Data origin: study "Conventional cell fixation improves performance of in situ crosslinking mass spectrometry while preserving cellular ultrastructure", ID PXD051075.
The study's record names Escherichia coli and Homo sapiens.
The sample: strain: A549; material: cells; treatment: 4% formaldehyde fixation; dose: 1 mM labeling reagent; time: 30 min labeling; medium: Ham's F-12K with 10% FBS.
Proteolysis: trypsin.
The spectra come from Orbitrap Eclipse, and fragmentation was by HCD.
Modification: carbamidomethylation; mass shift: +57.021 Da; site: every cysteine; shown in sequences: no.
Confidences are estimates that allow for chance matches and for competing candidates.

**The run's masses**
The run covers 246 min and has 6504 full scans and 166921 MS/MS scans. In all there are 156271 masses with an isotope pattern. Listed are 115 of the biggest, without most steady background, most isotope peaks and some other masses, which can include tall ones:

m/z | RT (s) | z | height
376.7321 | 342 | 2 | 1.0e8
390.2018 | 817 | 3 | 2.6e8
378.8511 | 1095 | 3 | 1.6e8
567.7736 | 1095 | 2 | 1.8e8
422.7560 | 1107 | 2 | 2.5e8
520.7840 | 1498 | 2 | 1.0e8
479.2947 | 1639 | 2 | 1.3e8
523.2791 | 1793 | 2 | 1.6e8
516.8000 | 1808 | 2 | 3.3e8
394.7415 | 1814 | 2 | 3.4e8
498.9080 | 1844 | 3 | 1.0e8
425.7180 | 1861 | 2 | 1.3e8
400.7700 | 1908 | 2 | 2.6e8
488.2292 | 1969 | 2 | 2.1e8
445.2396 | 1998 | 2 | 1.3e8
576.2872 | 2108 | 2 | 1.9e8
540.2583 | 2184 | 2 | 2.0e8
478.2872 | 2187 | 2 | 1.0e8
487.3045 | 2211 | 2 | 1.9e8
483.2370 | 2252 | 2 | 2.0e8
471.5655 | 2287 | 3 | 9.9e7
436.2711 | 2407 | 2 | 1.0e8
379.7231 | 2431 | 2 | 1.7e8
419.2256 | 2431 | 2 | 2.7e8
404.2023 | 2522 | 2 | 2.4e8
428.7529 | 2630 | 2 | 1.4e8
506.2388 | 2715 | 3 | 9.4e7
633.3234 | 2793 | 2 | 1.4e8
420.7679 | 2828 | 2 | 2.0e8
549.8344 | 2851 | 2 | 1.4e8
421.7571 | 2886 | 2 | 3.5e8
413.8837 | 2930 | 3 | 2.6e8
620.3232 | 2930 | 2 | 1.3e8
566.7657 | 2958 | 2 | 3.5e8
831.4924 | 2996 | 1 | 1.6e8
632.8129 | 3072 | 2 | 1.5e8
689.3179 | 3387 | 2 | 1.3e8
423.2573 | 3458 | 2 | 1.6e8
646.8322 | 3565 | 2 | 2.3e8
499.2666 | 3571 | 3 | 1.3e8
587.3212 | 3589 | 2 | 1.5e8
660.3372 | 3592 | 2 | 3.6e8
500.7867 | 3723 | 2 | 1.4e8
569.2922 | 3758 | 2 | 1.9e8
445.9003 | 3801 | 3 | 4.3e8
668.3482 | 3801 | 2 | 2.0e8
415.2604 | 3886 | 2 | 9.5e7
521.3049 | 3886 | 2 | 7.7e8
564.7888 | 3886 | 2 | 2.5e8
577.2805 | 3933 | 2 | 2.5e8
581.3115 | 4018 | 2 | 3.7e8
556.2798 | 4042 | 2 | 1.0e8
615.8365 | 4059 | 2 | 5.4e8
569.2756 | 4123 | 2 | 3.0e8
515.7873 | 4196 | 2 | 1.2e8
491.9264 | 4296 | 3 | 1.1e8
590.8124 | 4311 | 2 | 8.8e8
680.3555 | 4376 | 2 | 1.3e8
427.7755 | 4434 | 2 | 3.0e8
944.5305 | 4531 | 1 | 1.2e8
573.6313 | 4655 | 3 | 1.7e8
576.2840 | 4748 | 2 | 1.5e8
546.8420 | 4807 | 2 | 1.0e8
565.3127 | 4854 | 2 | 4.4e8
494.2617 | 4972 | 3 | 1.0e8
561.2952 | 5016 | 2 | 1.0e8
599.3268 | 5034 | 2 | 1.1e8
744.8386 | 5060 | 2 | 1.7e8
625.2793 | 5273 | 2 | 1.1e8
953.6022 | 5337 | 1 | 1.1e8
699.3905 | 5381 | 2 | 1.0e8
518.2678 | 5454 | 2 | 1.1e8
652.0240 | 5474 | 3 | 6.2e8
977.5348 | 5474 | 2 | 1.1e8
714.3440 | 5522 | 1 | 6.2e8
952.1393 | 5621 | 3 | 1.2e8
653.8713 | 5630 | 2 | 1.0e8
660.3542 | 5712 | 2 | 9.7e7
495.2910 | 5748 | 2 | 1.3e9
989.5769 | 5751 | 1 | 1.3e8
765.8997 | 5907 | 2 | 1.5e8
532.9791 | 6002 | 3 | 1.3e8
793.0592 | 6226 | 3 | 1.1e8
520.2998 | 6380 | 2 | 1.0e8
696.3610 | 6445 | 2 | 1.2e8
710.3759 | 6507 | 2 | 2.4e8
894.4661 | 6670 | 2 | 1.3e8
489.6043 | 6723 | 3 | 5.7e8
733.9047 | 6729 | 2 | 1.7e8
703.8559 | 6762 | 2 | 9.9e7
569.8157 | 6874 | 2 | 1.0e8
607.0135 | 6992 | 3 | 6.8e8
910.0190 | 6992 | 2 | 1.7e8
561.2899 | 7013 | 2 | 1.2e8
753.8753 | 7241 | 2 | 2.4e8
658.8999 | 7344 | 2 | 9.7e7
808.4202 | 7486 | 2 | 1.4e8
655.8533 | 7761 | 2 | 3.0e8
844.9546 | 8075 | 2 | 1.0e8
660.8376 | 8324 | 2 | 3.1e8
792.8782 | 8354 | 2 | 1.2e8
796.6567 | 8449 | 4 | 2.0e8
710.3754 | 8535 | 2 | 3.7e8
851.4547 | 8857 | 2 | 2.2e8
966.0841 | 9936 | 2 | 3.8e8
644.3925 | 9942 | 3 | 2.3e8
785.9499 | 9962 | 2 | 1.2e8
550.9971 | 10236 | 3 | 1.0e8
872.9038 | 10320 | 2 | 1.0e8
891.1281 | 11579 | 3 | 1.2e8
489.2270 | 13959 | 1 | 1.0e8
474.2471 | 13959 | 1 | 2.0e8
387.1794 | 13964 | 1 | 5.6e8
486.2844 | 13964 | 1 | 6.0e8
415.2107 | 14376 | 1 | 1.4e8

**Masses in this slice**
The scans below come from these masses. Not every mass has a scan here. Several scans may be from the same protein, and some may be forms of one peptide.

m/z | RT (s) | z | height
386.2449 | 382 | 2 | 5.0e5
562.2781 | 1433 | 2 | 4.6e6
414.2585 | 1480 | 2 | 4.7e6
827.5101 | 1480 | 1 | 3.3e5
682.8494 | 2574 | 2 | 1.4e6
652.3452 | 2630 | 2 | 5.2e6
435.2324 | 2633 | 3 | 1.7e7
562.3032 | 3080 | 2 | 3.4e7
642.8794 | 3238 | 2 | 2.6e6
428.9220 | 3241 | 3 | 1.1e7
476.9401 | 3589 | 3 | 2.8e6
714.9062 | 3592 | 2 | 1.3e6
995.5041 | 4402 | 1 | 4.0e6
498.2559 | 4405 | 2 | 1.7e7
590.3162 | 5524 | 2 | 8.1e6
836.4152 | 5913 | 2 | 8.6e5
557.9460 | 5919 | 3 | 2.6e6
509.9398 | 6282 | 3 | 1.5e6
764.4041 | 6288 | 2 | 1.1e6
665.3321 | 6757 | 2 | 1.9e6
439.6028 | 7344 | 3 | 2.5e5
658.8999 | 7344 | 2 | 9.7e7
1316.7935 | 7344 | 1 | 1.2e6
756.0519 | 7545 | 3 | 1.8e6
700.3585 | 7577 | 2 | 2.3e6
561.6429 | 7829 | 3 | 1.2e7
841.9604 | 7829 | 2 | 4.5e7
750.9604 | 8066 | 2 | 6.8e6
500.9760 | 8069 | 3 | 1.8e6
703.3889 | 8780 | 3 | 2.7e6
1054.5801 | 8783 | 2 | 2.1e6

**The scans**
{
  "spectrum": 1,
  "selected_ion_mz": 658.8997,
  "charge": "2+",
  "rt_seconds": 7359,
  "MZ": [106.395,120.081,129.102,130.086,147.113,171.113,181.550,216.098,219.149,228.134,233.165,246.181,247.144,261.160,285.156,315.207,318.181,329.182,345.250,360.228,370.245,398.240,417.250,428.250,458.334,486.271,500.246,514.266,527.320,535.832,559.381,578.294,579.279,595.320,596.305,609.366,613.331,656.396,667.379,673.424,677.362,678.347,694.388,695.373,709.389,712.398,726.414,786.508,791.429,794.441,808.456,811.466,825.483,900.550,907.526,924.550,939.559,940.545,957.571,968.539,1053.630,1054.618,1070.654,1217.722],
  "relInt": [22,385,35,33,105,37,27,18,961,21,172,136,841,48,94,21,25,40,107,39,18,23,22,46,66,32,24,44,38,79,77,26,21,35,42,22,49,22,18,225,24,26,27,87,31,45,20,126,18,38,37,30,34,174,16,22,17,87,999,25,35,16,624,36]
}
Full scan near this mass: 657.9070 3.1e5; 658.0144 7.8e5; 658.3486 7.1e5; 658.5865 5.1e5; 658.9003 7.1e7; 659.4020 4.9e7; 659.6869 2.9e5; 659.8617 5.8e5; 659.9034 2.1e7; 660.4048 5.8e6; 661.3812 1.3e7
Annotated peaks: Imm-F at 120.081; y1-H2O at 129.102; y1-NH3 at 130.086; y1 at 147.113; int. IG at 171.113; int. NT at 216.098; a2 at 219.149; int. NL at 228.134; int. FI-CO at 233.165; y2 at 246.181; b2 at 247.144; int. FI at 261.160; int. IGN at 285.156; int. FIG at 318.181; int. LNT at 329.182; y3 at 345.250; b3 at 360.228; int. IGNL at 398.240; b4 at 417.250; int. NTLV at 428.250; y4 at 458.334; b5-NH3 at 514.266; y10-NH3++ at 527.320; y10++ at 535.832; y5 at 559.381; y11++ at 609.366; y6-NH3 at 656.396; y6 at 673.424; y7 at 786.508; y8 at 900.550; y9-H2O at 939.559; y9-NH3 at 940.545; y9 at 957.571; y10-NH3 at 1053.630; y10 at 1070.654; y11 at 1217.722
Best candidate: VFIGNLNTLVVK (confidence 0.99)

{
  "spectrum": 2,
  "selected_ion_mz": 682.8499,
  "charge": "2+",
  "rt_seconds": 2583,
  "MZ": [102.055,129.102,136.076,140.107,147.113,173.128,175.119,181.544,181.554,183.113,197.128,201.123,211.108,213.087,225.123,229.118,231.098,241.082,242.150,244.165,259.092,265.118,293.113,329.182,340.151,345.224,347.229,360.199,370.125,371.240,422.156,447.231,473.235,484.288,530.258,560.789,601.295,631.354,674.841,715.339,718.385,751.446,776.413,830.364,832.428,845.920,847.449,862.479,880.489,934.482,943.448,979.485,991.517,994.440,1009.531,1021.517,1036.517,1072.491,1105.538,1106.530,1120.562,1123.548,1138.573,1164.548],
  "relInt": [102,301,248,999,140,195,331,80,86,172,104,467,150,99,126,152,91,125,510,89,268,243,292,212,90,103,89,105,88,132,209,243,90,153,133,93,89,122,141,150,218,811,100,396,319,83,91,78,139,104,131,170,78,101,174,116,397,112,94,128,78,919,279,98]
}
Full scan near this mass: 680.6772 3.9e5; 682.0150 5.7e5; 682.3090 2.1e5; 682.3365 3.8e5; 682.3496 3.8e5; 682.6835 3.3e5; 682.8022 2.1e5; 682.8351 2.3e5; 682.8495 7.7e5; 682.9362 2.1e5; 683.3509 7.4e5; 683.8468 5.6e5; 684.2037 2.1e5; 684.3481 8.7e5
Annotated peaks: y1 at 175.119; b2-NH3 at 225.123; b2 at 242.150; b3 at 329.182; y3 at 360.199; y4 at 447.231; int. NSK[Propionyl]S at 473.235; y5 at 631.354; y6 at 718.385; y7 at 832.428; y9 at 1036.517; y10-H2O at 1105.538; y10-NH3 at 1106.530; y10 at 1123.548
Best candidate: GK[Propionyl]SGFNSK[Propionyl]SGQR (confidence 0.90)

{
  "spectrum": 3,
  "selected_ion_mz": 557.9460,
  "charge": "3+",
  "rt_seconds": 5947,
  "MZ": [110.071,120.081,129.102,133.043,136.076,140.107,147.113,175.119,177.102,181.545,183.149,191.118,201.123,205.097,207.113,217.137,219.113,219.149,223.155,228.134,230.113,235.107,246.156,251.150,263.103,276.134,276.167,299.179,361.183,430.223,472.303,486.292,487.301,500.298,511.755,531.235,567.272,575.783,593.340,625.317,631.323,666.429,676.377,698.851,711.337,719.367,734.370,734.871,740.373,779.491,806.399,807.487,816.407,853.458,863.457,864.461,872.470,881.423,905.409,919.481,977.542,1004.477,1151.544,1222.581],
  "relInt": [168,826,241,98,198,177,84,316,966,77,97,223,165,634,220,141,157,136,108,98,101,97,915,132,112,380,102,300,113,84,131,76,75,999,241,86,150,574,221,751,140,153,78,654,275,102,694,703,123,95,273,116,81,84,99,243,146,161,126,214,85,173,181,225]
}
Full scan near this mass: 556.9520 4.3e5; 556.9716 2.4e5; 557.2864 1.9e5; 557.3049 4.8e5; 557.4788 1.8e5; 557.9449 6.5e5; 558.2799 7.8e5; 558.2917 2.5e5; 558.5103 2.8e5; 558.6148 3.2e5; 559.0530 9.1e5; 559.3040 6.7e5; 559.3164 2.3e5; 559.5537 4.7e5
Annotated peaks: Imm-F at 120.081; Imm-Y at 136.076; y1 at 175.119; a2 at 177.102; int. FA-CO at 191.118; b2 at 205.097; int. FA at 219.113; int. VQ at 228.134; y2 at 246.156; b3 at 276.134; y3 at 361.183; y7++ at 430.223; y8++ at 511.755; y9-NH3++ at 567.272; y9++ at 575.783; y10++ at 625.317; y11++ at 698.851; y12++ at 734.370; y12++ M+1 at 734.871
Best candidate: GFAFVQYVNERN[Deamidated]AR (confidence 0.98)

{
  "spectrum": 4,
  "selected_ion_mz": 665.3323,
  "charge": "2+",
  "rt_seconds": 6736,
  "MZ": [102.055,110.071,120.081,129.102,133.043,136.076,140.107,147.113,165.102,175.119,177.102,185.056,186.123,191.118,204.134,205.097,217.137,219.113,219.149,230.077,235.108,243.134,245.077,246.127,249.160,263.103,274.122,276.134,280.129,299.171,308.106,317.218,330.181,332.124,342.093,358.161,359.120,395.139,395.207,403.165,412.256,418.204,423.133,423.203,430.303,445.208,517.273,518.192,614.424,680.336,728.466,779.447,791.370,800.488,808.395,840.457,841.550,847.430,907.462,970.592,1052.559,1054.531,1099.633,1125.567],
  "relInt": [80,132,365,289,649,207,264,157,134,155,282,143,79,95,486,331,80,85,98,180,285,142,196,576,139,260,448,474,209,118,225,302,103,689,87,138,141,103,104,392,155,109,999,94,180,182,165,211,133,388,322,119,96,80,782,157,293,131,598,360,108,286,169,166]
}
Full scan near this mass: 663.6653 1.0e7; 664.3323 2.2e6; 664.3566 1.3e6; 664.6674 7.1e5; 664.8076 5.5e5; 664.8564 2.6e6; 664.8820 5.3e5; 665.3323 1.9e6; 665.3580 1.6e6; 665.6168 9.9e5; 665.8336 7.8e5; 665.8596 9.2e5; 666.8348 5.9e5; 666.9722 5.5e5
Compared with scan 3, this peptide measures about 342.17 Da lighter. Recurring here: scan 3's b2, b3 and y1.
Annotated peaks: Imm-E at 102.055; Imm-F at 120.081; Imm-Y at 136.076; y1 at 175.119; a2 at 177.102; b2 at 205.097; b3 at 276.134; a4 at 395.207; y3 at 418.204; b4 at 423.203; y4 at 517.273; y5 at 680.336; y6-NH3 at 791.370; y6 at 808.395; y7 at 907.462; y8 at 1054.531; y9 at 1125.567
Best candidate: GFAFVQYVNER (confidence 0.99)

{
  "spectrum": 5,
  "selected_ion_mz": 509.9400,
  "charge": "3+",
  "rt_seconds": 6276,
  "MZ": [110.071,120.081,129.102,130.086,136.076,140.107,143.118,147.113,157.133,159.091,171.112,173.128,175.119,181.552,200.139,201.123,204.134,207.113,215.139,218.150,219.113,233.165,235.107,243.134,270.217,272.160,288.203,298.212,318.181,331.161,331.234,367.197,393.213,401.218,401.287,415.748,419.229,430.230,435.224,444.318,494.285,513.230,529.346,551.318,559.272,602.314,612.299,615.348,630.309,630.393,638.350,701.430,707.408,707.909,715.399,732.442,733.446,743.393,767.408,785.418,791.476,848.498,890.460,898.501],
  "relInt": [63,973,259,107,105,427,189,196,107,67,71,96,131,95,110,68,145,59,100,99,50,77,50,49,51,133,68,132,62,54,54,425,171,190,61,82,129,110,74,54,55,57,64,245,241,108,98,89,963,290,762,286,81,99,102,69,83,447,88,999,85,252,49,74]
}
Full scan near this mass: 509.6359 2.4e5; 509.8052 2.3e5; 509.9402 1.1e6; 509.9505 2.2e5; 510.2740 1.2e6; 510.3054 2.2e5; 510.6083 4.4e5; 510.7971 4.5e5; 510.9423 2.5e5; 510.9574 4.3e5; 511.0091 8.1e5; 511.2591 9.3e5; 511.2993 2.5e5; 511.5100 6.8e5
Annotated peaks: Imm-F at 120.081; y1-H2O at 129.102; y1-NH3 at 130.086; Imm-Y at 136.076; y1 at 147.113; y2 at 204.134; int. FS-CO at 207.113; int. FS at 235.107; int. SK[Propionyl] at 272.160; b3 at 331.161; y3 at 367.197; y6++ at 393.213; int. FSK[Propionyl]-H2O at 401.218; int. FSK[Propionyl] at 419.229; b4 at 430.230; int. SK[Propionyl]Y at 435.224; y4 at 551.318; b5 at 559.272; a6 at 602.314; b6-H2O at 612.299; b6 at 630.309; y5 at 638.350; a7 at 715.399; b7 at 743.393; y6-H2O at 767.408; y6 at 785.418; b8 at 890.460; y7 at 898.501
Best candidate: KSDVEAIFSK[Propionyl]YGK (confidence 0.90)

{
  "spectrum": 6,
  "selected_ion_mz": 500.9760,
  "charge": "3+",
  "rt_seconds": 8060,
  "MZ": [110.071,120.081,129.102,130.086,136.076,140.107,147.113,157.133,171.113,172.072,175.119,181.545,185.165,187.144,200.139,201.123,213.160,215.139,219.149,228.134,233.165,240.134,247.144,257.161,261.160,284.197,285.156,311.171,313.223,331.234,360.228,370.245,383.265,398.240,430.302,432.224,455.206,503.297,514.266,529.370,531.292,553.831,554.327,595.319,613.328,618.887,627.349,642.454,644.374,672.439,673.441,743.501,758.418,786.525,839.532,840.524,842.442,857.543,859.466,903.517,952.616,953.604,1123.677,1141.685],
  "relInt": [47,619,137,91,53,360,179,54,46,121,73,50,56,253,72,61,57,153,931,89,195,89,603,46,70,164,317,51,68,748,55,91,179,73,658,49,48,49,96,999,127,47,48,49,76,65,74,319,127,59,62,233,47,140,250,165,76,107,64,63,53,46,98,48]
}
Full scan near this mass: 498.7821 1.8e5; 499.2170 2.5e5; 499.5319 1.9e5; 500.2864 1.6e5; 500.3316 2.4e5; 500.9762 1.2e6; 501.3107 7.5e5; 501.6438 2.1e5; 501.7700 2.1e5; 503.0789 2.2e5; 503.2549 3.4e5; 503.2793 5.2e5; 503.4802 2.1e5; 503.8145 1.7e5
Compared with scan 1, the neutral mass is about 184.12 Da heavier. Shared peaks include that scan's b2, b3 and y1. Shifted by that mass: scan 1's y2 to 430.302 (y3 here), y3 to 529.370 (y4 here), y4 to 642.454 (y5 here), y5 to 743.501 (y6 here), y6 to 857.543 (y7 here).
Annotated peaks: Imm-F at 120.081; y1-H2O at 129.102; y1-NH3 at 130.086; y1 at 147.113; int. IG at 171.113; int. GN at 172.072; int. LV-CO at 185.165; int. TL-CO at 187.144; int. NL-CO at 200.139; int. LV at 213.160; int. TL at 215.139; a2 at 219.149; int. NL at 228.134; int. FI-CO at 233.165; b2 at 247.144; int. FI at 261.160; int. VK[Propionyl] at 284.197; int. IGN at 285.156; y2-H2O at 313.223; y2 at 331.234; b3 at 360.228; int. VVK[Propionyl] at 383.265; int. IGNL at 398.240; y3 at 430.302; int. FIGN at 432.224; a5 at 503.297; b5-NH3 at 514.266; y4 at 529.370; b5 at 531.292; y11-H2O++ at 618.887; b6-NH3 at 627.349; y5 at 642.454; b6 at 644.374; y6 at 743.501; b7 at 758.418; y7-H2O at 839.532; y7-NH3 at 840.524; b8-NH3 at 842.442; y7 at 857.543; b8 at 859.466; y8-H2O at 952.616; y8-NH3 at 953.604; y10-H2O at 1123.677; y10 at 1141.685
Best candidate: VFIGNLNTLVVK[Propionyl]K (confidence 0.90)

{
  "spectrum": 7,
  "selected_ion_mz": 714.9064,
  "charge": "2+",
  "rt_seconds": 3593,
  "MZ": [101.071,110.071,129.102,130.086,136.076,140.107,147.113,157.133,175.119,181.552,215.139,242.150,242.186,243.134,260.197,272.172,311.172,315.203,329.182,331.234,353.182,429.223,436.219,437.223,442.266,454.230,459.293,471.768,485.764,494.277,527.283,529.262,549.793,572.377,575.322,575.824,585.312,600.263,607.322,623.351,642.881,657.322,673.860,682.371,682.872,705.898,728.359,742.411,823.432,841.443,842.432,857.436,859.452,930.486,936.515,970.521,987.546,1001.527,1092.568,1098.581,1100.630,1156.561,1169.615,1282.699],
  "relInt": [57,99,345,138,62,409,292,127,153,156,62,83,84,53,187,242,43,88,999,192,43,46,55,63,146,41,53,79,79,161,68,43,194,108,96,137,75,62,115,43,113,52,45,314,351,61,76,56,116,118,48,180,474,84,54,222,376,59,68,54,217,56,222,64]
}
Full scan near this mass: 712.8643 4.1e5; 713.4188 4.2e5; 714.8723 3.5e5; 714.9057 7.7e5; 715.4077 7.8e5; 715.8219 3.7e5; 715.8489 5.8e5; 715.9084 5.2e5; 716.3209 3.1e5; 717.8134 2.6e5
Annotated peaks: Imm-Q at 101.071; y1-H2O at 129.102; y1-NH3 at 130.086; y1 at 147.113; int. GK[Propionyl] at 242.150; y2-H2O at 242.186; y2 at 260.197; b3-H2O at 311.172; b3 at 329.182; y3 at 331.234; b8++ at 429.223; b4 at 442.266; y4 at 459.293; b9++ at 485.764; y9++ at 494.277; b10++ at 549.793; y5 at 572.377; b11++ at 585.312; y11++ at 642.881; parent-H2O++ at 705.898; b7 at 742.411; y8-H2O at 841.443; y8-NH3 at 842.432; b8 at 857.436; y8 at 859.452; b9 at 970.521; y9 at 987.546; b10 at 1098.581; y10 at 1100.630; b11 at 1169.615; b12 at 1282.699
Best candidate: SGK[Propionyl]LKGDDLQAIK (confidence 0.90)

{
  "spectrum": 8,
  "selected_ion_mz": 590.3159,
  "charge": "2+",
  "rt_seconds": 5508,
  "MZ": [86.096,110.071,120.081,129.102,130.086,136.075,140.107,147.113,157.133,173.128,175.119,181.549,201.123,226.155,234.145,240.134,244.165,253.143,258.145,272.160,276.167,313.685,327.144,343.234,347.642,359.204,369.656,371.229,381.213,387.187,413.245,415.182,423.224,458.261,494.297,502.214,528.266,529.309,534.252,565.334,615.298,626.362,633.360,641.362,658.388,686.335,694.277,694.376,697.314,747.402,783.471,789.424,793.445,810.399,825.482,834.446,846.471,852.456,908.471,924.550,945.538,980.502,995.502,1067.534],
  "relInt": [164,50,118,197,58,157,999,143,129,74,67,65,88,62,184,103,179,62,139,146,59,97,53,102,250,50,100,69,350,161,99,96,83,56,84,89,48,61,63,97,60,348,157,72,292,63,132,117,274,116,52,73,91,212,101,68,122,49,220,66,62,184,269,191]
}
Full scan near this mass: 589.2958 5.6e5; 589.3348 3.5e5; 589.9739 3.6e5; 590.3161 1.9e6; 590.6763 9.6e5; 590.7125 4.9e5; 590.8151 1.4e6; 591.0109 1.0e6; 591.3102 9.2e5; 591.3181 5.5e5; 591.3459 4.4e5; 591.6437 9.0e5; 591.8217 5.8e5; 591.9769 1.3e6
Annotated peaks: Imm-L/I at 86.096; Imm-F at 120.081; y1-H2O at 129.102; y1-NH3 at 130.086; y1 at 147.113; a1 at 157.133; y2 at 234.145; a2 at 244.165; b2 at 272.160; y3 at 381.213; b3 at 387.187; int. DVEA at 415.182; y4 at 494.297; y5 at 565.334; b5 at 615.298; b6 at 686.335; y6 at 694.376; y7 at 793.445; y8 at 908.471; y9 at 995.502
Best candidate: K[Propionyl]SDVEAIFSK (confidence 0.75); alternatively [Propionyl]-KSDVEAIFSK (confidence 0.10)

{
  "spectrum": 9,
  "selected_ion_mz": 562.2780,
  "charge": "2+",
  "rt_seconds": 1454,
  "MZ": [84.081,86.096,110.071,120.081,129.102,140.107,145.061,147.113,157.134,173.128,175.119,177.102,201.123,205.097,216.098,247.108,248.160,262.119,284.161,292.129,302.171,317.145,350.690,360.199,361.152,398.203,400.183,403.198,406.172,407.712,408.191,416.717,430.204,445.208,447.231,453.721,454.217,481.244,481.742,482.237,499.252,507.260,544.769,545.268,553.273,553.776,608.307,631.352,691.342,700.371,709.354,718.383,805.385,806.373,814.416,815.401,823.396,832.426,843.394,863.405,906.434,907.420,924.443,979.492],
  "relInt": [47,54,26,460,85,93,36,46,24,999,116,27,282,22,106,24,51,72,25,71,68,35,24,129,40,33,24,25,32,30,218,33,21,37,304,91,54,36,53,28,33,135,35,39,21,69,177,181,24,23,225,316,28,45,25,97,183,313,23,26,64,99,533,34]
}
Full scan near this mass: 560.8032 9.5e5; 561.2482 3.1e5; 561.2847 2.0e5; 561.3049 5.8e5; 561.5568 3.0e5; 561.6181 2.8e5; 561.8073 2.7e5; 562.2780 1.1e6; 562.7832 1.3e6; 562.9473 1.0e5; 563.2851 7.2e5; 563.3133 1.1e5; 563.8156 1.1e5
Against scan 2, this peptide measures about 241.14 Da lighter. The peaks in common include scan 2's y1, y3, y4, y5, y6 and y7.
Annotated peaks: Imm-F at 120.081; b2 at 145.061; y1 at 175.119; b3 at 292.129; y6-H2O++ at 350.690; y3 at 360.199; b4 at 406.172; y7-H2O++ at 407.712; y7++ at 416.717; y4-NH3 at 430.204; y4 at 447.231; y8-H2O++ at 481.244; y8-NH3++ at 481.742; parent-H2O++ at 553.273; y5 at 631.352; y6-H2O at 700.371; y6 at 718.383; y7-H2O at 814.416; y7-NH3 at 815.401; y7 at 832.426; y8 at 979.492
Best candidate: SGFNSK[Propionyl]SGQR (confidence 0.90)

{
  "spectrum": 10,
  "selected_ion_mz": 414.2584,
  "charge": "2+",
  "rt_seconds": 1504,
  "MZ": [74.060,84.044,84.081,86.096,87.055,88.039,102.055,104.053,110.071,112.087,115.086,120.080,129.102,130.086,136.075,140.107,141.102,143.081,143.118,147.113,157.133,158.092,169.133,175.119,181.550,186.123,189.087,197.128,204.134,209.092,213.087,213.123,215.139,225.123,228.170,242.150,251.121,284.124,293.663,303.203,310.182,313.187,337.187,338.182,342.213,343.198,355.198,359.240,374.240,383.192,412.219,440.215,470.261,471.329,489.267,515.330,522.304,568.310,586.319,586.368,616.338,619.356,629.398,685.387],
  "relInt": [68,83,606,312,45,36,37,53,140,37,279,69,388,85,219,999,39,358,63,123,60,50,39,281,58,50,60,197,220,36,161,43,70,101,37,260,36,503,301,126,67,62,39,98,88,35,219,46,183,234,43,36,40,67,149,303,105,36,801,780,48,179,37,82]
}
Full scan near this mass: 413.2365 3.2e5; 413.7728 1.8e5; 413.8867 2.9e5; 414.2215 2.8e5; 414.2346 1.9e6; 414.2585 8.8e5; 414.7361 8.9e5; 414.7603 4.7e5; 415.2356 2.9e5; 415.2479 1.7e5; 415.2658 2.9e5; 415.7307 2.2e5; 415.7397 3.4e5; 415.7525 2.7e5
Annotated peaks: Imm-R-NH3 at 112.087; y1-NH3 at 158.092; y1 at 175.119; b2-NH3 at 225.123; b2 at 242.150; b3 at 313.187; y2-NH3 at 342.213; y2 at 359.240; y4 at 515.330; y5 at 586.368
Best candidate: GK[Propionyl]AGVK[Propionyl]R (confidence 0.90)

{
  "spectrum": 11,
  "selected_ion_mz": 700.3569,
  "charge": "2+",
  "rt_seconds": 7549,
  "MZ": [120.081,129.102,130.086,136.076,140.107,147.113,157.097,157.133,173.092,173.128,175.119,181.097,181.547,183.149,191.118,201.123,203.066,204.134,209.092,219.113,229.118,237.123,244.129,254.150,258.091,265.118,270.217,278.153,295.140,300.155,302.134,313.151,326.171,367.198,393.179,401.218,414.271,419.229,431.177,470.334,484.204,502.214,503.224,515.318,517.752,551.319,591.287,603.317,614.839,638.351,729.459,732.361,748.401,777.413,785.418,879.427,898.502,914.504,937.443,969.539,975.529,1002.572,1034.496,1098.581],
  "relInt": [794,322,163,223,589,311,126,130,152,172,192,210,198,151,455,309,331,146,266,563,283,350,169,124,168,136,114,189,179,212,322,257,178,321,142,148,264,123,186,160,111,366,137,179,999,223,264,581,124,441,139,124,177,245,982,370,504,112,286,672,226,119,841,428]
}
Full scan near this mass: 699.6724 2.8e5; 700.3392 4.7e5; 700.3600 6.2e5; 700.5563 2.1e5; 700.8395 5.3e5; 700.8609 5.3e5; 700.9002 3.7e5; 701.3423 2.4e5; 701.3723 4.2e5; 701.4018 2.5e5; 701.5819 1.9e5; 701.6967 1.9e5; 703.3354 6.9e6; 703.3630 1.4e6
Against scan 5, the neutral mass is about 128.10 Da lighter. The peaks in common include scan 5's y1, y2, y3, y4, y5, y6 and y7. Moved by the same mass: that scan's b3 to 203.066 (b2 here), b4 to 302.134 (b3 here), b5 to 431.177 (b4 here), b6 to 502.214 (b5 here).
Annotated peaks: Imm-F at 120.081; y1-H2O at 129.102; y1-NH3 at 130.086; Imm-Y at 136.076; y1 at 147.113; b2 at 203.066; y2 at 204.134; int. VEA at 300.155; b3 at 302.134; y3 at 367.198; int. FSK[Propionyl]-H2O at 401.218; int. FSK[Propionyl] at 419.229; b4 at 431.177; b5-H2O at 484.204; b5 at 502.214; y4 at 551.319; y5 at 638.351; y6 at 785.418; y7 at 898.502; y8 at 969.539; y9 at 1098.581
Best candidate: SDVEAIFSK[Propionyl]YGK (confidence 0.90)

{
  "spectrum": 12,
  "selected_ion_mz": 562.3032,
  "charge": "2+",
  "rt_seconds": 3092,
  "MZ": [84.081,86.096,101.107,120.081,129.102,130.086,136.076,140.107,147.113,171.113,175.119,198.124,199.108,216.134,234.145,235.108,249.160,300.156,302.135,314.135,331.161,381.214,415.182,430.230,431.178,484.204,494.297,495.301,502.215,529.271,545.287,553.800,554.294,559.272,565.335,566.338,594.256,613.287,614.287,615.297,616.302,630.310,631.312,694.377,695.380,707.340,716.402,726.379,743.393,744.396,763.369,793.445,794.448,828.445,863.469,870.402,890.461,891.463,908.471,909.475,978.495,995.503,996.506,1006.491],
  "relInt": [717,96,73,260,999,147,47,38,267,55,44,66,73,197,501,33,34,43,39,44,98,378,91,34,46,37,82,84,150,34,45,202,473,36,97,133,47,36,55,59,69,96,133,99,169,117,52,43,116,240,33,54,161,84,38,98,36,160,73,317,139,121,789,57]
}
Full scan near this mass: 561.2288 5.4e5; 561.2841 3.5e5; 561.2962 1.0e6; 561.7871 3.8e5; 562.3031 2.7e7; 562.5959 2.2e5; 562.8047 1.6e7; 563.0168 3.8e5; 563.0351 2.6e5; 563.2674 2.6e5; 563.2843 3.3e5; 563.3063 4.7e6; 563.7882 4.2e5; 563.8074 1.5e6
Against scan 5, the neutral mass is about 404.21 Da lighter. Shared peaks include scan 5's b3, b4, b5, b6, b7, b8 and y1. Shifted by that mass: that scan's y5 to 234.145 (y2 here), y6 to 381.214 (y3 here), y7 to 494.297 (y4 here).
Annotated peaks: Imm-K-NH3 at 84.081; Imm-L/I at 86.096; a1 at 101.107; Imm-F at 120.081; y1-H2O at 129.102; y1-NH3 at 130.086; y1 at 147.113; b2-H2O at 198.124; b2-NH3 at 199.108; b2 at 216.134; y2 at 234.145; int. VEA at 300.156; int. SDV at 302.135; b3-NH3 at 314.135; b3 at 331.161; y3 at 381.214; int. DVEA at 415.182; b4 at 430.230; int. SDVE at 431.178; y4 at 494.297; b5 at 559.272; y5 at 565.335; b6-NH3 at 613.287; b6 at 630.310; y6 at 694.377; b7 at 743.393; y7 at 793.445; b8 at 890.461; y8 at 908.471; y9 at 995.503
Best candidate: KSDVEAIFSK (confidence 0.99)

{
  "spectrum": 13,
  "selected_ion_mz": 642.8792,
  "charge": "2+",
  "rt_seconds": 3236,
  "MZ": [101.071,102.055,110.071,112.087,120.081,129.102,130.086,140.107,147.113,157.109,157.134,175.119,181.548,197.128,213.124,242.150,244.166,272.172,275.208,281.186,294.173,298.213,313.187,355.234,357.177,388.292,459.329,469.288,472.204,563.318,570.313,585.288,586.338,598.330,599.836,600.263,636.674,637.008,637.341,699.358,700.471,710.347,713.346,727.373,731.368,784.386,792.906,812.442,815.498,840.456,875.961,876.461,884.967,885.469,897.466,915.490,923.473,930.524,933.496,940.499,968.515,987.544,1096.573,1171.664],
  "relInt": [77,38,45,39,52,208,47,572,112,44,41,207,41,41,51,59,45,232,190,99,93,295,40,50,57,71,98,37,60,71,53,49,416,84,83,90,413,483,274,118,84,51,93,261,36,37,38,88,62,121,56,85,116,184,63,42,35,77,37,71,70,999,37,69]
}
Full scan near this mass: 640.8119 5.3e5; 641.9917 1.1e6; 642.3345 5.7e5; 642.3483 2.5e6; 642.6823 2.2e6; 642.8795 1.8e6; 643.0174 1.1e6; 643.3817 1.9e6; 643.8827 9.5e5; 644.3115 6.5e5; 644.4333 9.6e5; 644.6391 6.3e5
Annotated peaks: Imm-Q at 101.071; y1-H2O at 129.102; y1-NH3 at 130.086; y1 at 147.113; y2 at 275.208; b2-NH3 at 281.186; b2 at 298.213; int. LQA at 313.187; b3 at 355.234; int. K[Propionyl]GD at 357.177; y3 at 388.292; y4 at 459.329; int. K[Propionyl]GDD at 472.204; b5 at 585.288; y10++ at 586.338; y6 at 700.471; y7 at 815.498; b8 at 897.466; y8 at 930.524; y9 at 987.544; y10 at 1171.664
Best candidate: LK[Propionyl]GDDLQAIKK (confidence 0.90)

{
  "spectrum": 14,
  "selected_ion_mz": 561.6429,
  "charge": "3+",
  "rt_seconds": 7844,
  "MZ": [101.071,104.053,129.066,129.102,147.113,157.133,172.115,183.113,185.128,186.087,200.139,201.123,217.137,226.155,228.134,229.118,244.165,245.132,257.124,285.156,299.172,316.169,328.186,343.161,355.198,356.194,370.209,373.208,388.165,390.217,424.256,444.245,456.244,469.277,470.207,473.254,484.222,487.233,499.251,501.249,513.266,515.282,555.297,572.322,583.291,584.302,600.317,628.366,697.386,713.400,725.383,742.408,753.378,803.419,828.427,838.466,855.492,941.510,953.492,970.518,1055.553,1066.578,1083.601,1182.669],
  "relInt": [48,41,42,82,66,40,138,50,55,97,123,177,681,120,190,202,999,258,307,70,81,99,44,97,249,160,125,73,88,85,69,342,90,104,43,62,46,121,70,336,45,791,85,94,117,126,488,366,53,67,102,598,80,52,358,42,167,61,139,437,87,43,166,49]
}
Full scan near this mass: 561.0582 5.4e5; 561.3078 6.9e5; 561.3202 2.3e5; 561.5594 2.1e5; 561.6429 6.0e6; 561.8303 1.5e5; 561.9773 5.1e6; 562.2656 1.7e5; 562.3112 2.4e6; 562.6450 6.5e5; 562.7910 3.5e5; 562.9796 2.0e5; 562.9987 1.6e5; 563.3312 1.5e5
Annotated peaks: Imm-Q at 101.071; Imm-M at 104.053; int. AG at 129.066; y1-H2O at 129.102; y1 at 147.113; int. IA-CO at 157.133; int. IA at 185.128; int. GQ at 186.087; int. QV-CO at 200.139; int. LD-CO at 201.123; a2 at 217.137; y2-H2O at 226.155; int. QV at 228.134; int. LD at 229.118; y2 at 244.165; b2 at 245.132; int. AGQ at 257.124; int. GQV at 285.156; int. NLA at 299.172; b3 at 316.169; int. VLD at 328.186; int. DIN at 343.161; y3-H2O at 355.198; int. AGQV at 356.194; int. IAGQ at 370.209; y3 at 373.208; y4 at 444.245; int. QVLD at 456.244; a5 at 473.254; b5-NH3 at 484.222; b5 at 501.249; y5 at 515.282; a6 at 572.322; b6-NH3 at 583.291; b6 at 600.317; y6 at 628.366; b7 at 713.400; y7-NH3 at 725.383; y7 at 742.408; b8 at 828.427; y8-NH3 at 838.466; y8 at 855.492; b9 at 941.510; y9-NH3 at 953.492; y9 at 970.518; b10 at 1055.553; y10-NH3 at 1066.578; y10 at 1083.601; y11 at 1182.669
Best candidate: MIAGQVLDINLAAEPK (confidence 0.99)

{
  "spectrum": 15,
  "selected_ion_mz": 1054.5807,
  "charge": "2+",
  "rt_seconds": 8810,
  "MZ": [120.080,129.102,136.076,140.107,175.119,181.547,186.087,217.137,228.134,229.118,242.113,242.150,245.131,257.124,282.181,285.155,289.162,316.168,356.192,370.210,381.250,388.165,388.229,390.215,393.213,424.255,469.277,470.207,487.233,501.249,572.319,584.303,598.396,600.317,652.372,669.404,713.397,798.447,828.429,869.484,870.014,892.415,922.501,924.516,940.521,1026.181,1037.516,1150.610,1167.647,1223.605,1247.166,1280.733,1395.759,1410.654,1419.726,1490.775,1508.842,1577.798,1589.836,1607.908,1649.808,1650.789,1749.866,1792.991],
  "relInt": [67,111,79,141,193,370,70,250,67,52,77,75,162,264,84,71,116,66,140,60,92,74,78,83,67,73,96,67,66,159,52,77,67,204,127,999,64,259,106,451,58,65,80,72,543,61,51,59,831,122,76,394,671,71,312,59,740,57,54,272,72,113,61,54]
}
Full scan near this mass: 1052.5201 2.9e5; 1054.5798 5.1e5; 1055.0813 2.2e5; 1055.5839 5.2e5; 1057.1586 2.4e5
Against scan 14, this peptide measures about 425.24 Da heavier. Recurring here: scan 14's b2, b3, b5, b6, b7 and b8. Shifted by that mass: scan 14's y2 to 669.404 (y5 here), y3 to 798.447 (y6 here), y4 to 869.484 (y7 here), y5 to 940.521 (y8 here), y7 to 1167.647 (y10 here).
Annotated peaks: y1 at 175.119; int. GQ at 186.087; a2 at 217.137; int. QV at 228.134; int. LD at 229.118; int. IAG at 242.150; b2 at 245.131; int. AGQ at 257.124; int. PK[Propionyl] at 282.181; int. GQV at 285.155; y2 at 289.162; b3 at 316.168; int. AGQV at 356.192; int. IAGQ at 370.210; int. PK[Propionyl]V at 381.250; y3 at 388.229; b5 at 501.249; a6 at 572.319; b6 at 600.317; y5-NH3 at 652.372; y5 at 669.404; b7 at 713.397; y6 at 798.447; b8 at 828.429; y7 at 869.484; y8 at 940.521; y10 at 1167.647; y11 at 1280.733; y12 at 1395.759; y13 at 1508.842; y14 at 1607.908; y16 at 1792.991
Best candidate: MIAGQVLDINLAAEPK[Propionyl]VNR (confidence 0.90)

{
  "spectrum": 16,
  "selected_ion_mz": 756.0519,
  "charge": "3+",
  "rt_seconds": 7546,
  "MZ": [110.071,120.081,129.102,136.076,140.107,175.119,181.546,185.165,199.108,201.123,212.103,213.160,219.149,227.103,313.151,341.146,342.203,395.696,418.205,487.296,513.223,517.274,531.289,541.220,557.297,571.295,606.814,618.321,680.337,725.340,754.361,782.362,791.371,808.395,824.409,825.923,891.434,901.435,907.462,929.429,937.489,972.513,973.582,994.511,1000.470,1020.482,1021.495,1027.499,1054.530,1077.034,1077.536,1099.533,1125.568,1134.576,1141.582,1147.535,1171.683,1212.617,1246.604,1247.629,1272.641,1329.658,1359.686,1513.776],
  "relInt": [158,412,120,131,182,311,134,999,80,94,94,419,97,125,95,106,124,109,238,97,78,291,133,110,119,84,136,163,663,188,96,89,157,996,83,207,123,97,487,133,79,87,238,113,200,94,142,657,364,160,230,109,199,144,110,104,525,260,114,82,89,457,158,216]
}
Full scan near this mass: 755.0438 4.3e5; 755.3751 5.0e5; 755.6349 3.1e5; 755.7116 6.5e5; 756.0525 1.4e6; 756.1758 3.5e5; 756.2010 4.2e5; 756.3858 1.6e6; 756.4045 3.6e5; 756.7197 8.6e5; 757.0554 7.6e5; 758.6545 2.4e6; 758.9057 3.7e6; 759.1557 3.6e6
Relative to scan 4, this peptide measures about 936.48 Da heavier. Recurring here: that scan's y1, y3, y4, y5, y6, y7, y8 and y9. Moved by the same mass: scan 4's b2 to 1141.582 (b10 here), b3 to 1212.617 (b11 here), b4 to 1359.686 (b12 here).
Annotated peaks: Imm-H at 110.071; Imm-F at 120.081; Imm-Y at 136.076; y1 at 175.119; a2 at 185.165; b2 at 213.160; y6-H2O++ at 395.696; y3 at 418.205; y4 at 517.274; b10++ at 571.295; b11++ at 606.814; y5 at 680.337; y6-NH3 at 791.371; y6 at 808.395; y13++ at 825.923; y7 at 907.462; b8 at 937.489; b9 at 994.511; y17++ at 1027.499; y8 at 1054.530; y18++ at 1077.034; y18++ M+1 at 1077.536; y9 at 1125.568; b10 at 1141.582; b11 at 1212.617; y10 at 1272.641; y11 at 1329.658; b12 at 1359.686; y12 at 1513.776
Best candidate: IVGCSVHK[Propionyl]GFAFVQYVNER (confidence 0.90)

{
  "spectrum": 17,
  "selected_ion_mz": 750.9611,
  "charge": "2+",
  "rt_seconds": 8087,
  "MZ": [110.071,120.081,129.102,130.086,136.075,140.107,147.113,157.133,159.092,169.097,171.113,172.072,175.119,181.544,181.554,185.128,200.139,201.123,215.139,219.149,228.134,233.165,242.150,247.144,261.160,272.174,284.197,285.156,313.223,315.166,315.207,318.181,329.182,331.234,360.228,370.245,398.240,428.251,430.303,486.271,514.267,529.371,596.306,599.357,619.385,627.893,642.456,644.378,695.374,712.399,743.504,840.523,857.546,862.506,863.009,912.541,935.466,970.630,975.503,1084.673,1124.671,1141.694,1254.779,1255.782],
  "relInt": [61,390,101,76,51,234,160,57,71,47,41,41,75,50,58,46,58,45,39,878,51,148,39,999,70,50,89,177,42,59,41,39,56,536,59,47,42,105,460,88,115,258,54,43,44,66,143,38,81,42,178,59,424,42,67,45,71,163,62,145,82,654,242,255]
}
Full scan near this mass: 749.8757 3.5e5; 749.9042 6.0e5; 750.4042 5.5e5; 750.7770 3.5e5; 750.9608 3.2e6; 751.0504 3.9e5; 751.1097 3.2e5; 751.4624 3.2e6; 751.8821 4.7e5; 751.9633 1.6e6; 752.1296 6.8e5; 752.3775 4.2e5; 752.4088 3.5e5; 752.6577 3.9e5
The same neutral mass as scan 6, in a different charge state and at about the same time. The peaks in common include scan 6's y1, y2, y3, y4, y5, y6, y7 and y10.
Annotated peaks: Imm-F at 120.081; y1-H2O at 129.102; y1-NH3 at 130.086; y1 at 147.113; int. IG at 171.113; int. GN at 172.072; int. NL-CO at 200.139; int. TL at 215.139; a2 at 219.149; int. NL at 228.134; int. FI-CO at 233.165; b2 at 247.144; int. FI at 261.160; int. VK[Propionyl] at 284.197; int. IGN at 285.156; y2-H2O at 313.223; int. FIG at 318.181; int. LNT at 329.182; y2 at 331.234; b3 at 360.228; int. IGNL at 398.240; int. NTLV at 428.251; y3 at 430.303; b5-NH3 at 514.267; y4 at 529.371; y11-NH3++ at 619.385; y11++ at 627.893; y5 at 642.456; b6 at 644.378; y6 at 743.504; y7-NH3 at 840.523; y7 at 857.546; y8 at 970.630; y9 at 1084.673; y10-NH3 at 1124.671; y10 at 1141.694; y11 at 1254.779; y11 M+1 at 1255.782
Best candidate: VFIGNLNTLVVK[Propionyl]K (confidence 0.90)

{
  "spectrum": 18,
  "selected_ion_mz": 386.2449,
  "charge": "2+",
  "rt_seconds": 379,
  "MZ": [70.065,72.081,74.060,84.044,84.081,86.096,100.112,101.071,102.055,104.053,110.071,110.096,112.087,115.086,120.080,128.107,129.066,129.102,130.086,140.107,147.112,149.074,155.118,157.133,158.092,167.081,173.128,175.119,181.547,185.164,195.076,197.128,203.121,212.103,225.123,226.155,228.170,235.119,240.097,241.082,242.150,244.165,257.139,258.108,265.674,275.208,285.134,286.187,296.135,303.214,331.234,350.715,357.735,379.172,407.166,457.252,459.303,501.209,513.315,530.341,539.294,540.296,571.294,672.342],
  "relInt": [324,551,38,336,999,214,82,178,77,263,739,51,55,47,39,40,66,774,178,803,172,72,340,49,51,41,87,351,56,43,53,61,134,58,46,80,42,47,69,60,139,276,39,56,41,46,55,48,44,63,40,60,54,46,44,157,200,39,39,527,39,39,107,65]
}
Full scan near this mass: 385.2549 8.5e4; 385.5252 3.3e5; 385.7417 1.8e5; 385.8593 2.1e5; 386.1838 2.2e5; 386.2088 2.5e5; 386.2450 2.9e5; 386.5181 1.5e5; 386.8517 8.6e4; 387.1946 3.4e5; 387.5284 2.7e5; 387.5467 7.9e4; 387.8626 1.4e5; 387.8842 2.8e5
Against scan 10, this peptide measures about 56.03 Da lighter. Recurring here: scan 10's b2 and y1. Shifted by that mass: that scan's y2 to 303.214, y4 to 459.303, y5 to 530.341.
Annotated peaks: Imm-V at 72.081; Imm-K-NH3 at 84.081; Imm-R-NH3 at 112.087; y1-NH3 at 158.092; y1 at 175.119; b2-NH3 at 225.123; b2 at 242.150; y5++ at 265.674; y2-NH3 at 286.187; y2 at 303.214; y6++ at 357.735; y4 at 459.303; y5-NH3 at 513.315; y5 at 530.341
Best candidate: GK[Propionyl]AGVKR (confidence 0.90)

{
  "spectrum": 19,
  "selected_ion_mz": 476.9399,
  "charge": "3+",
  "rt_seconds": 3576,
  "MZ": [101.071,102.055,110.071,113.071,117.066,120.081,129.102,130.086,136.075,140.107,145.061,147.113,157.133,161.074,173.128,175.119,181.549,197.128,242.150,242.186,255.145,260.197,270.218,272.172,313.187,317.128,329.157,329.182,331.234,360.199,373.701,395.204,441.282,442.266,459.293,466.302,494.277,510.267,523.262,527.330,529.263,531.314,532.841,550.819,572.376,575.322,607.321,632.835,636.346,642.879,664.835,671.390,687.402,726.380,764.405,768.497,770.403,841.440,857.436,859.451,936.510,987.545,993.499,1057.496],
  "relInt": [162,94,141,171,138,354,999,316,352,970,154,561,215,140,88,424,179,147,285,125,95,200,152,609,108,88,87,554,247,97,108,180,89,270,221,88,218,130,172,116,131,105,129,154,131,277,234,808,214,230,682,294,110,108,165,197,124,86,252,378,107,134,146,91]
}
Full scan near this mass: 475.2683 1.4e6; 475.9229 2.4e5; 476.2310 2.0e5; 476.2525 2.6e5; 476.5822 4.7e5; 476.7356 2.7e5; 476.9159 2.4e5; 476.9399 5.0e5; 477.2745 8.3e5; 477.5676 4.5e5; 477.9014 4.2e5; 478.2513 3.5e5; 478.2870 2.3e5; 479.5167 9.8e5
The same neutral mass as scan 7, in a different charge state and at about the same time. Shared peaks include scan 7's y2, y3, y4, y5, y8, y9, y9++ and y11++.
Annotated peaks: Imm-Q at 101.071; a2 at 117.066; y1-H2O at 129.102; y1-NH3 at 130.086; b2 at 145.061; y1 at 147.113; y2-H2O at 242.186; y2 at 260.197; int. LQA at 313.187; b3 at 329.182; y3 at 331.234; y4-H2O at 441.282; b4 at 442.266; y4 at 459.293; y9++ at 494.277; y10++ at 550.819; y5 at 572.376; y11++ at 642.879; y12++ at 671.390; y6 at 687.402; y8-H2O at 841.440; b8 at 857.436; y8 at 859.451; y9 at 987.545
Best candidate: SGK[Propionyl]LKGDDLQAIK (confidence 0.90)

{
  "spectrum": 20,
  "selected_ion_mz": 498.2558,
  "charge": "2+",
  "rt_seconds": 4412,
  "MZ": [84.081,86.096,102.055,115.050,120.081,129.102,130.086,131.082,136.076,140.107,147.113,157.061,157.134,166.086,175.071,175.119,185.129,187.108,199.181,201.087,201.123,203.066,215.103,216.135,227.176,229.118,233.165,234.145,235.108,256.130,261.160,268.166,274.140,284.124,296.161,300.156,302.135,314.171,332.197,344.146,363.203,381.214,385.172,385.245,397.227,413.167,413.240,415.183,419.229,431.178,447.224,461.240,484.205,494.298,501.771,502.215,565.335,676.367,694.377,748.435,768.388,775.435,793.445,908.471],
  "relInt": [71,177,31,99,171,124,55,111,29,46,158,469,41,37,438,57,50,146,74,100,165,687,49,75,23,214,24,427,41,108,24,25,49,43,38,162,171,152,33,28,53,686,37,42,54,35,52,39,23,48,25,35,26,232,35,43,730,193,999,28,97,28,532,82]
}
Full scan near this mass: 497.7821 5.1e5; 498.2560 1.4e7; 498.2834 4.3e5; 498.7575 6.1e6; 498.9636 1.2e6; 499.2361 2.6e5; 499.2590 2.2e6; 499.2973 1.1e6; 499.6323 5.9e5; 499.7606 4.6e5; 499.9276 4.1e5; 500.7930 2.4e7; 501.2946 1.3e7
Against scan 12, the neutral mass is about 128.09 Da lighter. Recurring here: that scan's y1, y2, y3, y4, y5, y6, y7 and y8. Shifted by that mass: that scan's b3 to 203.066 (b2 here), b4 to 302.135 (b3 here), b5 to 431.178 (b4 here), b6 to 502.215 (b5 here).
Annotated peaks: Imm-K-NH3 at 84.081; Imm-L/I at 86.096; Imm-E at 102.055; Imm-F at 120.081; y1-H2O at 129.102; y1-NH3 at 130.086; y1 at 147.113; int. AI-CO at 157.134; a2 at 175.071; int. AI at 185.129; int. DV-CO at 187.108; int. EA at 201.087; int. VE-CO at 201.123; b2 at 203.066; int. DV at 215.103; y2-H2O at 216.135; int. VE at 229.118; int. IF-CO at 233.165; y2 at 234.145; int. FS at 235.108; int. IF at 261.160; a3 at 274.140; b3-H2O at 284.124; int. EAI-H2O at 296.161; int. VEA at 300.156; b3 at 302.135; int. EAI at 314.171; int. AIF at 332.197; int. DVE at 344.146; y3-H2O at 363.203; y3 at 381.214; y7++ at 397.227; b4-H2O at 413.167; int. VEAI at 413.240; int. DVEA at 415.183; int. AIFS at 419.229; b4 at 431.178; int. EAIF at 461.240; b5-H2O at 484.205; y4 at 494.298; b5 at 502.215; y5 at 565.335; y6-H2O at 676.367; y6 at 694.377; y7-H2O at 775.435; y7 at 793.445; y8 at 908.471
Best candidate: SDVEAIFSK (confidence 0.99)

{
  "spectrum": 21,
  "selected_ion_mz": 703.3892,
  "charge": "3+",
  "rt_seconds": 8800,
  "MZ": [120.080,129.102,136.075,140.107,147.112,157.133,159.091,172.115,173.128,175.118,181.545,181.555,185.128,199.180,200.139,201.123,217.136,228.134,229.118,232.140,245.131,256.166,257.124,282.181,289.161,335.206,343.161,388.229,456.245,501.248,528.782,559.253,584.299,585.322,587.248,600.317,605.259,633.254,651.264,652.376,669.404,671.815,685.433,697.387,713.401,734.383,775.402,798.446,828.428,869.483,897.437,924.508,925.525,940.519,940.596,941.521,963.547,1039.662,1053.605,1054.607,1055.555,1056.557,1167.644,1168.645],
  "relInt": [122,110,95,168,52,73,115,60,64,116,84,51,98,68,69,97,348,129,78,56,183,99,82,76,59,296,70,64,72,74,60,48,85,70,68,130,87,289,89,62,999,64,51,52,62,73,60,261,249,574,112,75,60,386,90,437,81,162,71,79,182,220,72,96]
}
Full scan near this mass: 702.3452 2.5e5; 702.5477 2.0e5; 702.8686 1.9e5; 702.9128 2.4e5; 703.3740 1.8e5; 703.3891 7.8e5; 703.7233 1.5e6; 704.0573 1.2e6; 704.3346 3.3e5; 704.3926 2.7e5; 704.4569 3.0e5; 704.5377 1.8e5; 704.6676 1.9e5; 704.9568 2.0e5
The same neutral mass as scan 15, in a different charge state and at about the same time. Recurring here: scan 15's y1, y2, y3, y5, y6, y7, y8 and y10.
Annotated peaks: int. IA-CO at 157.133; y1 at 175.118; int. IA at 185.128; int. QV-CO at 200.139; int. LD-CO at 201.123; a2 at 217.136; int. QV at 228.134; int. LD at 229.118; b2 at 245.131; int. LAA at 256.166; int. AGQ at 257.124; int. PK[Propionyl] at 282.181; y2 at 289.161; y5++ at 335.206; int. DIN at 343.161; y3 at 388.229; int. QVLD at 456.245; b5 at 501.248; b6 at 600.317; y5-NH3 at 652.376; y5 at 669.404; parent-H2O+++ at 697.387; b7 at 713.401; y6 at 798.446; b8 at 828.428; y7 at 869.483; y8 at 940.519; y8 M+1 at 941.521; y9 at 1053.605; y9 M+1 at 1054.607; b10 at 1055.555; b10 M+1 at 1056.557; y10 at 1167.644; b11 at 1168.645
Best candidate: MIAGQVLDINLAAEPK[Propionyl]VNR (confidence 0.90)

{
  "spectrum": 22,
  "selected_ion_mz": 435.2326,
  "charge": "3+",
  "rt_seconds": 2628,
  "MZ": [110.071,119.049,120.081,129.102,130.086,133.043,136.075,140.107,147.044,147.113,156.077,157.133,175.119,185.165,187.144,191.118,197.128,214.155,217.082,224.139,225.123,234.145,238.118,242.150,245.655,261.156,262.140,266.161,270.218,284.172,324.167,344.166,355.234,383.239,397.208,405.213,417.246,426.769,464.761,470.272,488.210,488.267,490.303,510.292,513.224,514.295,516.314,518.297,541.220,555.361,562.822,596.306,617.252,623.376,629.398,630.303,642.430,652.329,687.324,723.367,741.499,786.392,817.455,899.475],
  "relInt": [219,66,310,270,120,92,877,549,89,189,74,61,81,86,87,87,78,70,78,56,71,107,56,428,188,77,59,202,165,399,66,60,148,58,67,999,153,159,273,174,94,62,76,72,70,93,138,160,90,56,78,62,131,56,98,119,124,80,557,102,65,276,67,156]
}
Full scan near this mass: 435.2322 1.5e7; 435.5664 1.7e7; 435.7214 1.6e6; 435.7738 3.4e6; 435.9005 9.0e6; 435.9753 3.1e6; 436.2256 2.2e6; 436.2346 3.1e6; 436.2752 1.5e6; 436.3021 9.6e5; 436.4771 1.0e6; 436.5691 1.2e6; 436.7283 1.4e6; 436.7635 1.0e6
Annotated peaks: Imm-H at 110.071; y1-H2O at 129.102; y1-NH3 at 130.086; Imm-C(cam) at 133.043; Imm-Y at 136.075; y1 at 147.113; int. GK[Propionyl]-CO at 214.155; int. GK[Propionyl] at 242.150; y2-H2O at 266.161; y2 at 284.172; int. SVH at 324.167; y6++ at 344.166; int. GK[Propionyl]I at 355.234; y3 at 383.239; b3 at 405.213; y4 at 470.272; a4 at 490.303; b4 at 518.297; y5 at 630.303; y6 at 687.324; y7 at 786.392; y8 at 899.475
Best candidate: YGK[Propionyl]IVGCSVHK (confidence 0.85); alternatively something else (confidence 0.15)

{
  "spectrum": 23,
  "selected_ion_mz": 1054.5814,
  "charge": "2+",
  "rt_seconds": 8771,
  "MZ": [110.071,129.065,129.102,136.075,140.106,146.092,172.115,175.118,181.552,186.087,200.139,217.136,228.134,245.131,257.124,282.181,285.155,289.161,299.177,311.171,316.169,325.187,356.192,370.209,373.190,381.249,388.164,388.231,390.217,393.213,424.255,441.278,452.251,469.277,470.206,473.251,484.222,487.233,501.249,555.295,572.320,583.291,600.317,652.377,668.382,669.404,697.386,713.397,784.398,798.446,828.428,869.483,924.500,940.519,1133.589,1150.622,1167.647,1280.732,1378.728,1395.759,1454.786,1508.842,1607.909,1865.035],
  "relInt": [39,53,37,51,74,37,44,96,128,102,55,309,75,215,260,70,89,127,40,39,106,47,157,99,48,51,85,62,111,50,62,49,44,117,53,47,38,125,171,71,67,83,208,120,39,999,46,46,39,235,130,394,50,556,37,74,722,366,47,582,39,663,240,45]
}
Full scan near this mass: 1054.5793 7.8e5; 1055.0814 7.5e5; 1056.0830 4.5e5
Same precursor as scan 15. Recurring here: scan 15's y6, y7, y8, y10, y11, y12, y13 and y14.
Annotated peaks: int. AG at 129.065; y1 at 175.118; int. GQ at 186.087; int. QV-CO at 200.139; a2 at 217.136; int. QV at 228.134; b2 at 245.131; int. AGQ at 257.124; int. PK[Propionyl] at 282.181; int. GQV at 285.155; y2 at 289.161; b3 at 316.169; int. AGQV at 356.192; int. IAGQ at 370.209; b4 at 373.190; int. PK[Propionyl]V at 381.249; y3 at 388.231; a5 at 473.251; b5-NH3 at 484.222; b5 at 501.249; a6 at 572.320; b6-NH3 at 583.291; b6 at 600.317; y5-NH3 at 652.377; y5 at 669.404; b7 at 713.397; y6 at 798.446; b8 at 828.428; y7 at 869.483; y8 at 940.519; b11-H2O at 1150.622; y10 at 1167.647; y11 at 1280.732; y12-NH3 at 1378.728; y12 at 1395.759; y13 at 1508.842; y14 at 1607.909
Best candidate: MIAGQVLDINLAAEPK[Propionyl]VNR (confidence 0.90)

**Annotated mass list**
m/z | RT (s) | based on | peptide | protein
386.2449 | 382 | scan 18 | GK[Propionyl]AGVKR | HNRNPC
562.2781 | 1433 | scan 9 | SGFNSK[Propionyl]SGQR | HNRNPC
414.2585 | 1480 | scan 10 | GK[Propionyl]AGVK[Propionyl]R | HNRNPC
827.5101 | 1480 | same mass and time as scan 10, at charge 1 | GK[Propionyl]AGVK[Propionyl]R | HNRNPC
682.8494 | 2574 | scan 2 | GK[Propionyl]SGFNSK[Propionyl]SGQR | HNRNPC
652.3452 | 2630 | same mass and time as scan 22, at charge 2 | YGK[Propionyl]IVGCSVHK | HNRNPC (or a close relative)
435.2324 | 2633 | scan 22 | YGK[Propionyl]IVGCSVHK | HNRNPC (or a close relative)
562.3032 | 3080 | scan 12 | KSDVEAIFSK | HNRNPC (or a close relative)
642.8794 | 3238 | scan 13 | LK[Propionyl]GDDLQAIKK | HNRNPC
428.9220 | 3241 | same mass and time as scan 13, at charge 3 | LK[Propionyl]GDDLQAIKK | HNRNPC
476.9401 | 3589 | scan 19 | SGK[Propionyl]LKGDDLQAIK | HNRNPC (or a close relative)
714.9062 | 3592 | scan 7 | SGK[Propionyl]LKGDDLQAIK | HNRNPC (or a close relative)
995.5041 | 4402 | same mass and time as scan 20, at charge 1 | SDVEAIFSK | HNRNPC (or a close relative)
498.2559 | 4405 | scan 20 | SDVEAIFSK | HNRNPC (or a close relative)
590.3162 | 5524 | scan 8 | K[Propionyl]SDVEAIFSK (site uncertain) | HNRNPC (or a close relative)
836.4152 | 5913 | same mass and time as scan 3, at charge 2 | GFAFVQYVNERN[Deamidated]AR | HNRNPC
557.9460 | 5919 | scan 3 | GFAFVQYVNERN[Deamidated]AR | HNRNPC
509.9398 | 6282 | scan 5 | KSDVEAIFSK[Propionyl]YGK | HNRNPC (or a close relative)
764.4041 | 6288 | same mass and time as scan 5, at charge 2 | KSDVEAIFSK[Propionyl]YGK | HNRNPC (or a close relative)
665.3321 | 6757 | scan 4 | GFAFVQYVNER | HNRNPC
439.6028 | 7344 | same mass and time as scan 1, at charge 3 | VFIGNLNTLVVK | HNRNPC (or a close relative)
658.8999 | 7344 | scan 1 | VFIGNLNTLVVK | HNRNPC (or a close relative)
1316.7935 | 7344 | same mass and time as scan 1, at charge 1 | VFIGNLNTLVVK | HNRNPC (or a close relative)
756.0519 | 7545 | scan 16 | IVGCSVHK[Propionyl]GFAFVQYVNER | HNRNPC
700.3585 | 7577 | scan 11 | SDVEAIFSK[Propionyl]YGK | HNRNPC (or a close relative)
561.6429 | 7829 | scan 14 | MIAGQVLDINLAAEPK | HNRNPC
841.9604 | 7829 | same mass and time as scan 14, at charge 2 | MIAGQVLDINLAAEPK | HNRNPC
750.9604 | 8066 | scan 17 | VFIGNLNTLVVK[Propionyl]K | HNRNPC (or a close relative)
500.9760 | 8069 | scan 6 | VFIGNLNTLVVK[Propionyl]K | HNRNPC (or a close relative)
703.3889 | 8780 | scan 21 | MIAGQVLDINLAAEPK[Propionyl]VNR | HNRNPC
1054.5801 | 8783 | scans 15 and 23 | MIAGQVLDINLAAEPK[Propionyl]VNR | HNRNPC

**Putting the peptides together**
- Scans 1, 2, 3, 4, 5, 6, 7, 8, 9, 10, 11, 12, 13, 14, 15, 16, 17, 18, 19, 20, 21, 22 and 23: 17 peptides of Heterogeneous nuclear ribonucleoproteins C1/C2 (HNRNPC, P07910). These scans cover residues 18-64, 74-99, 169-180 and 185-198 of its 306 residues. 8 of the peptides could also come from a close relative.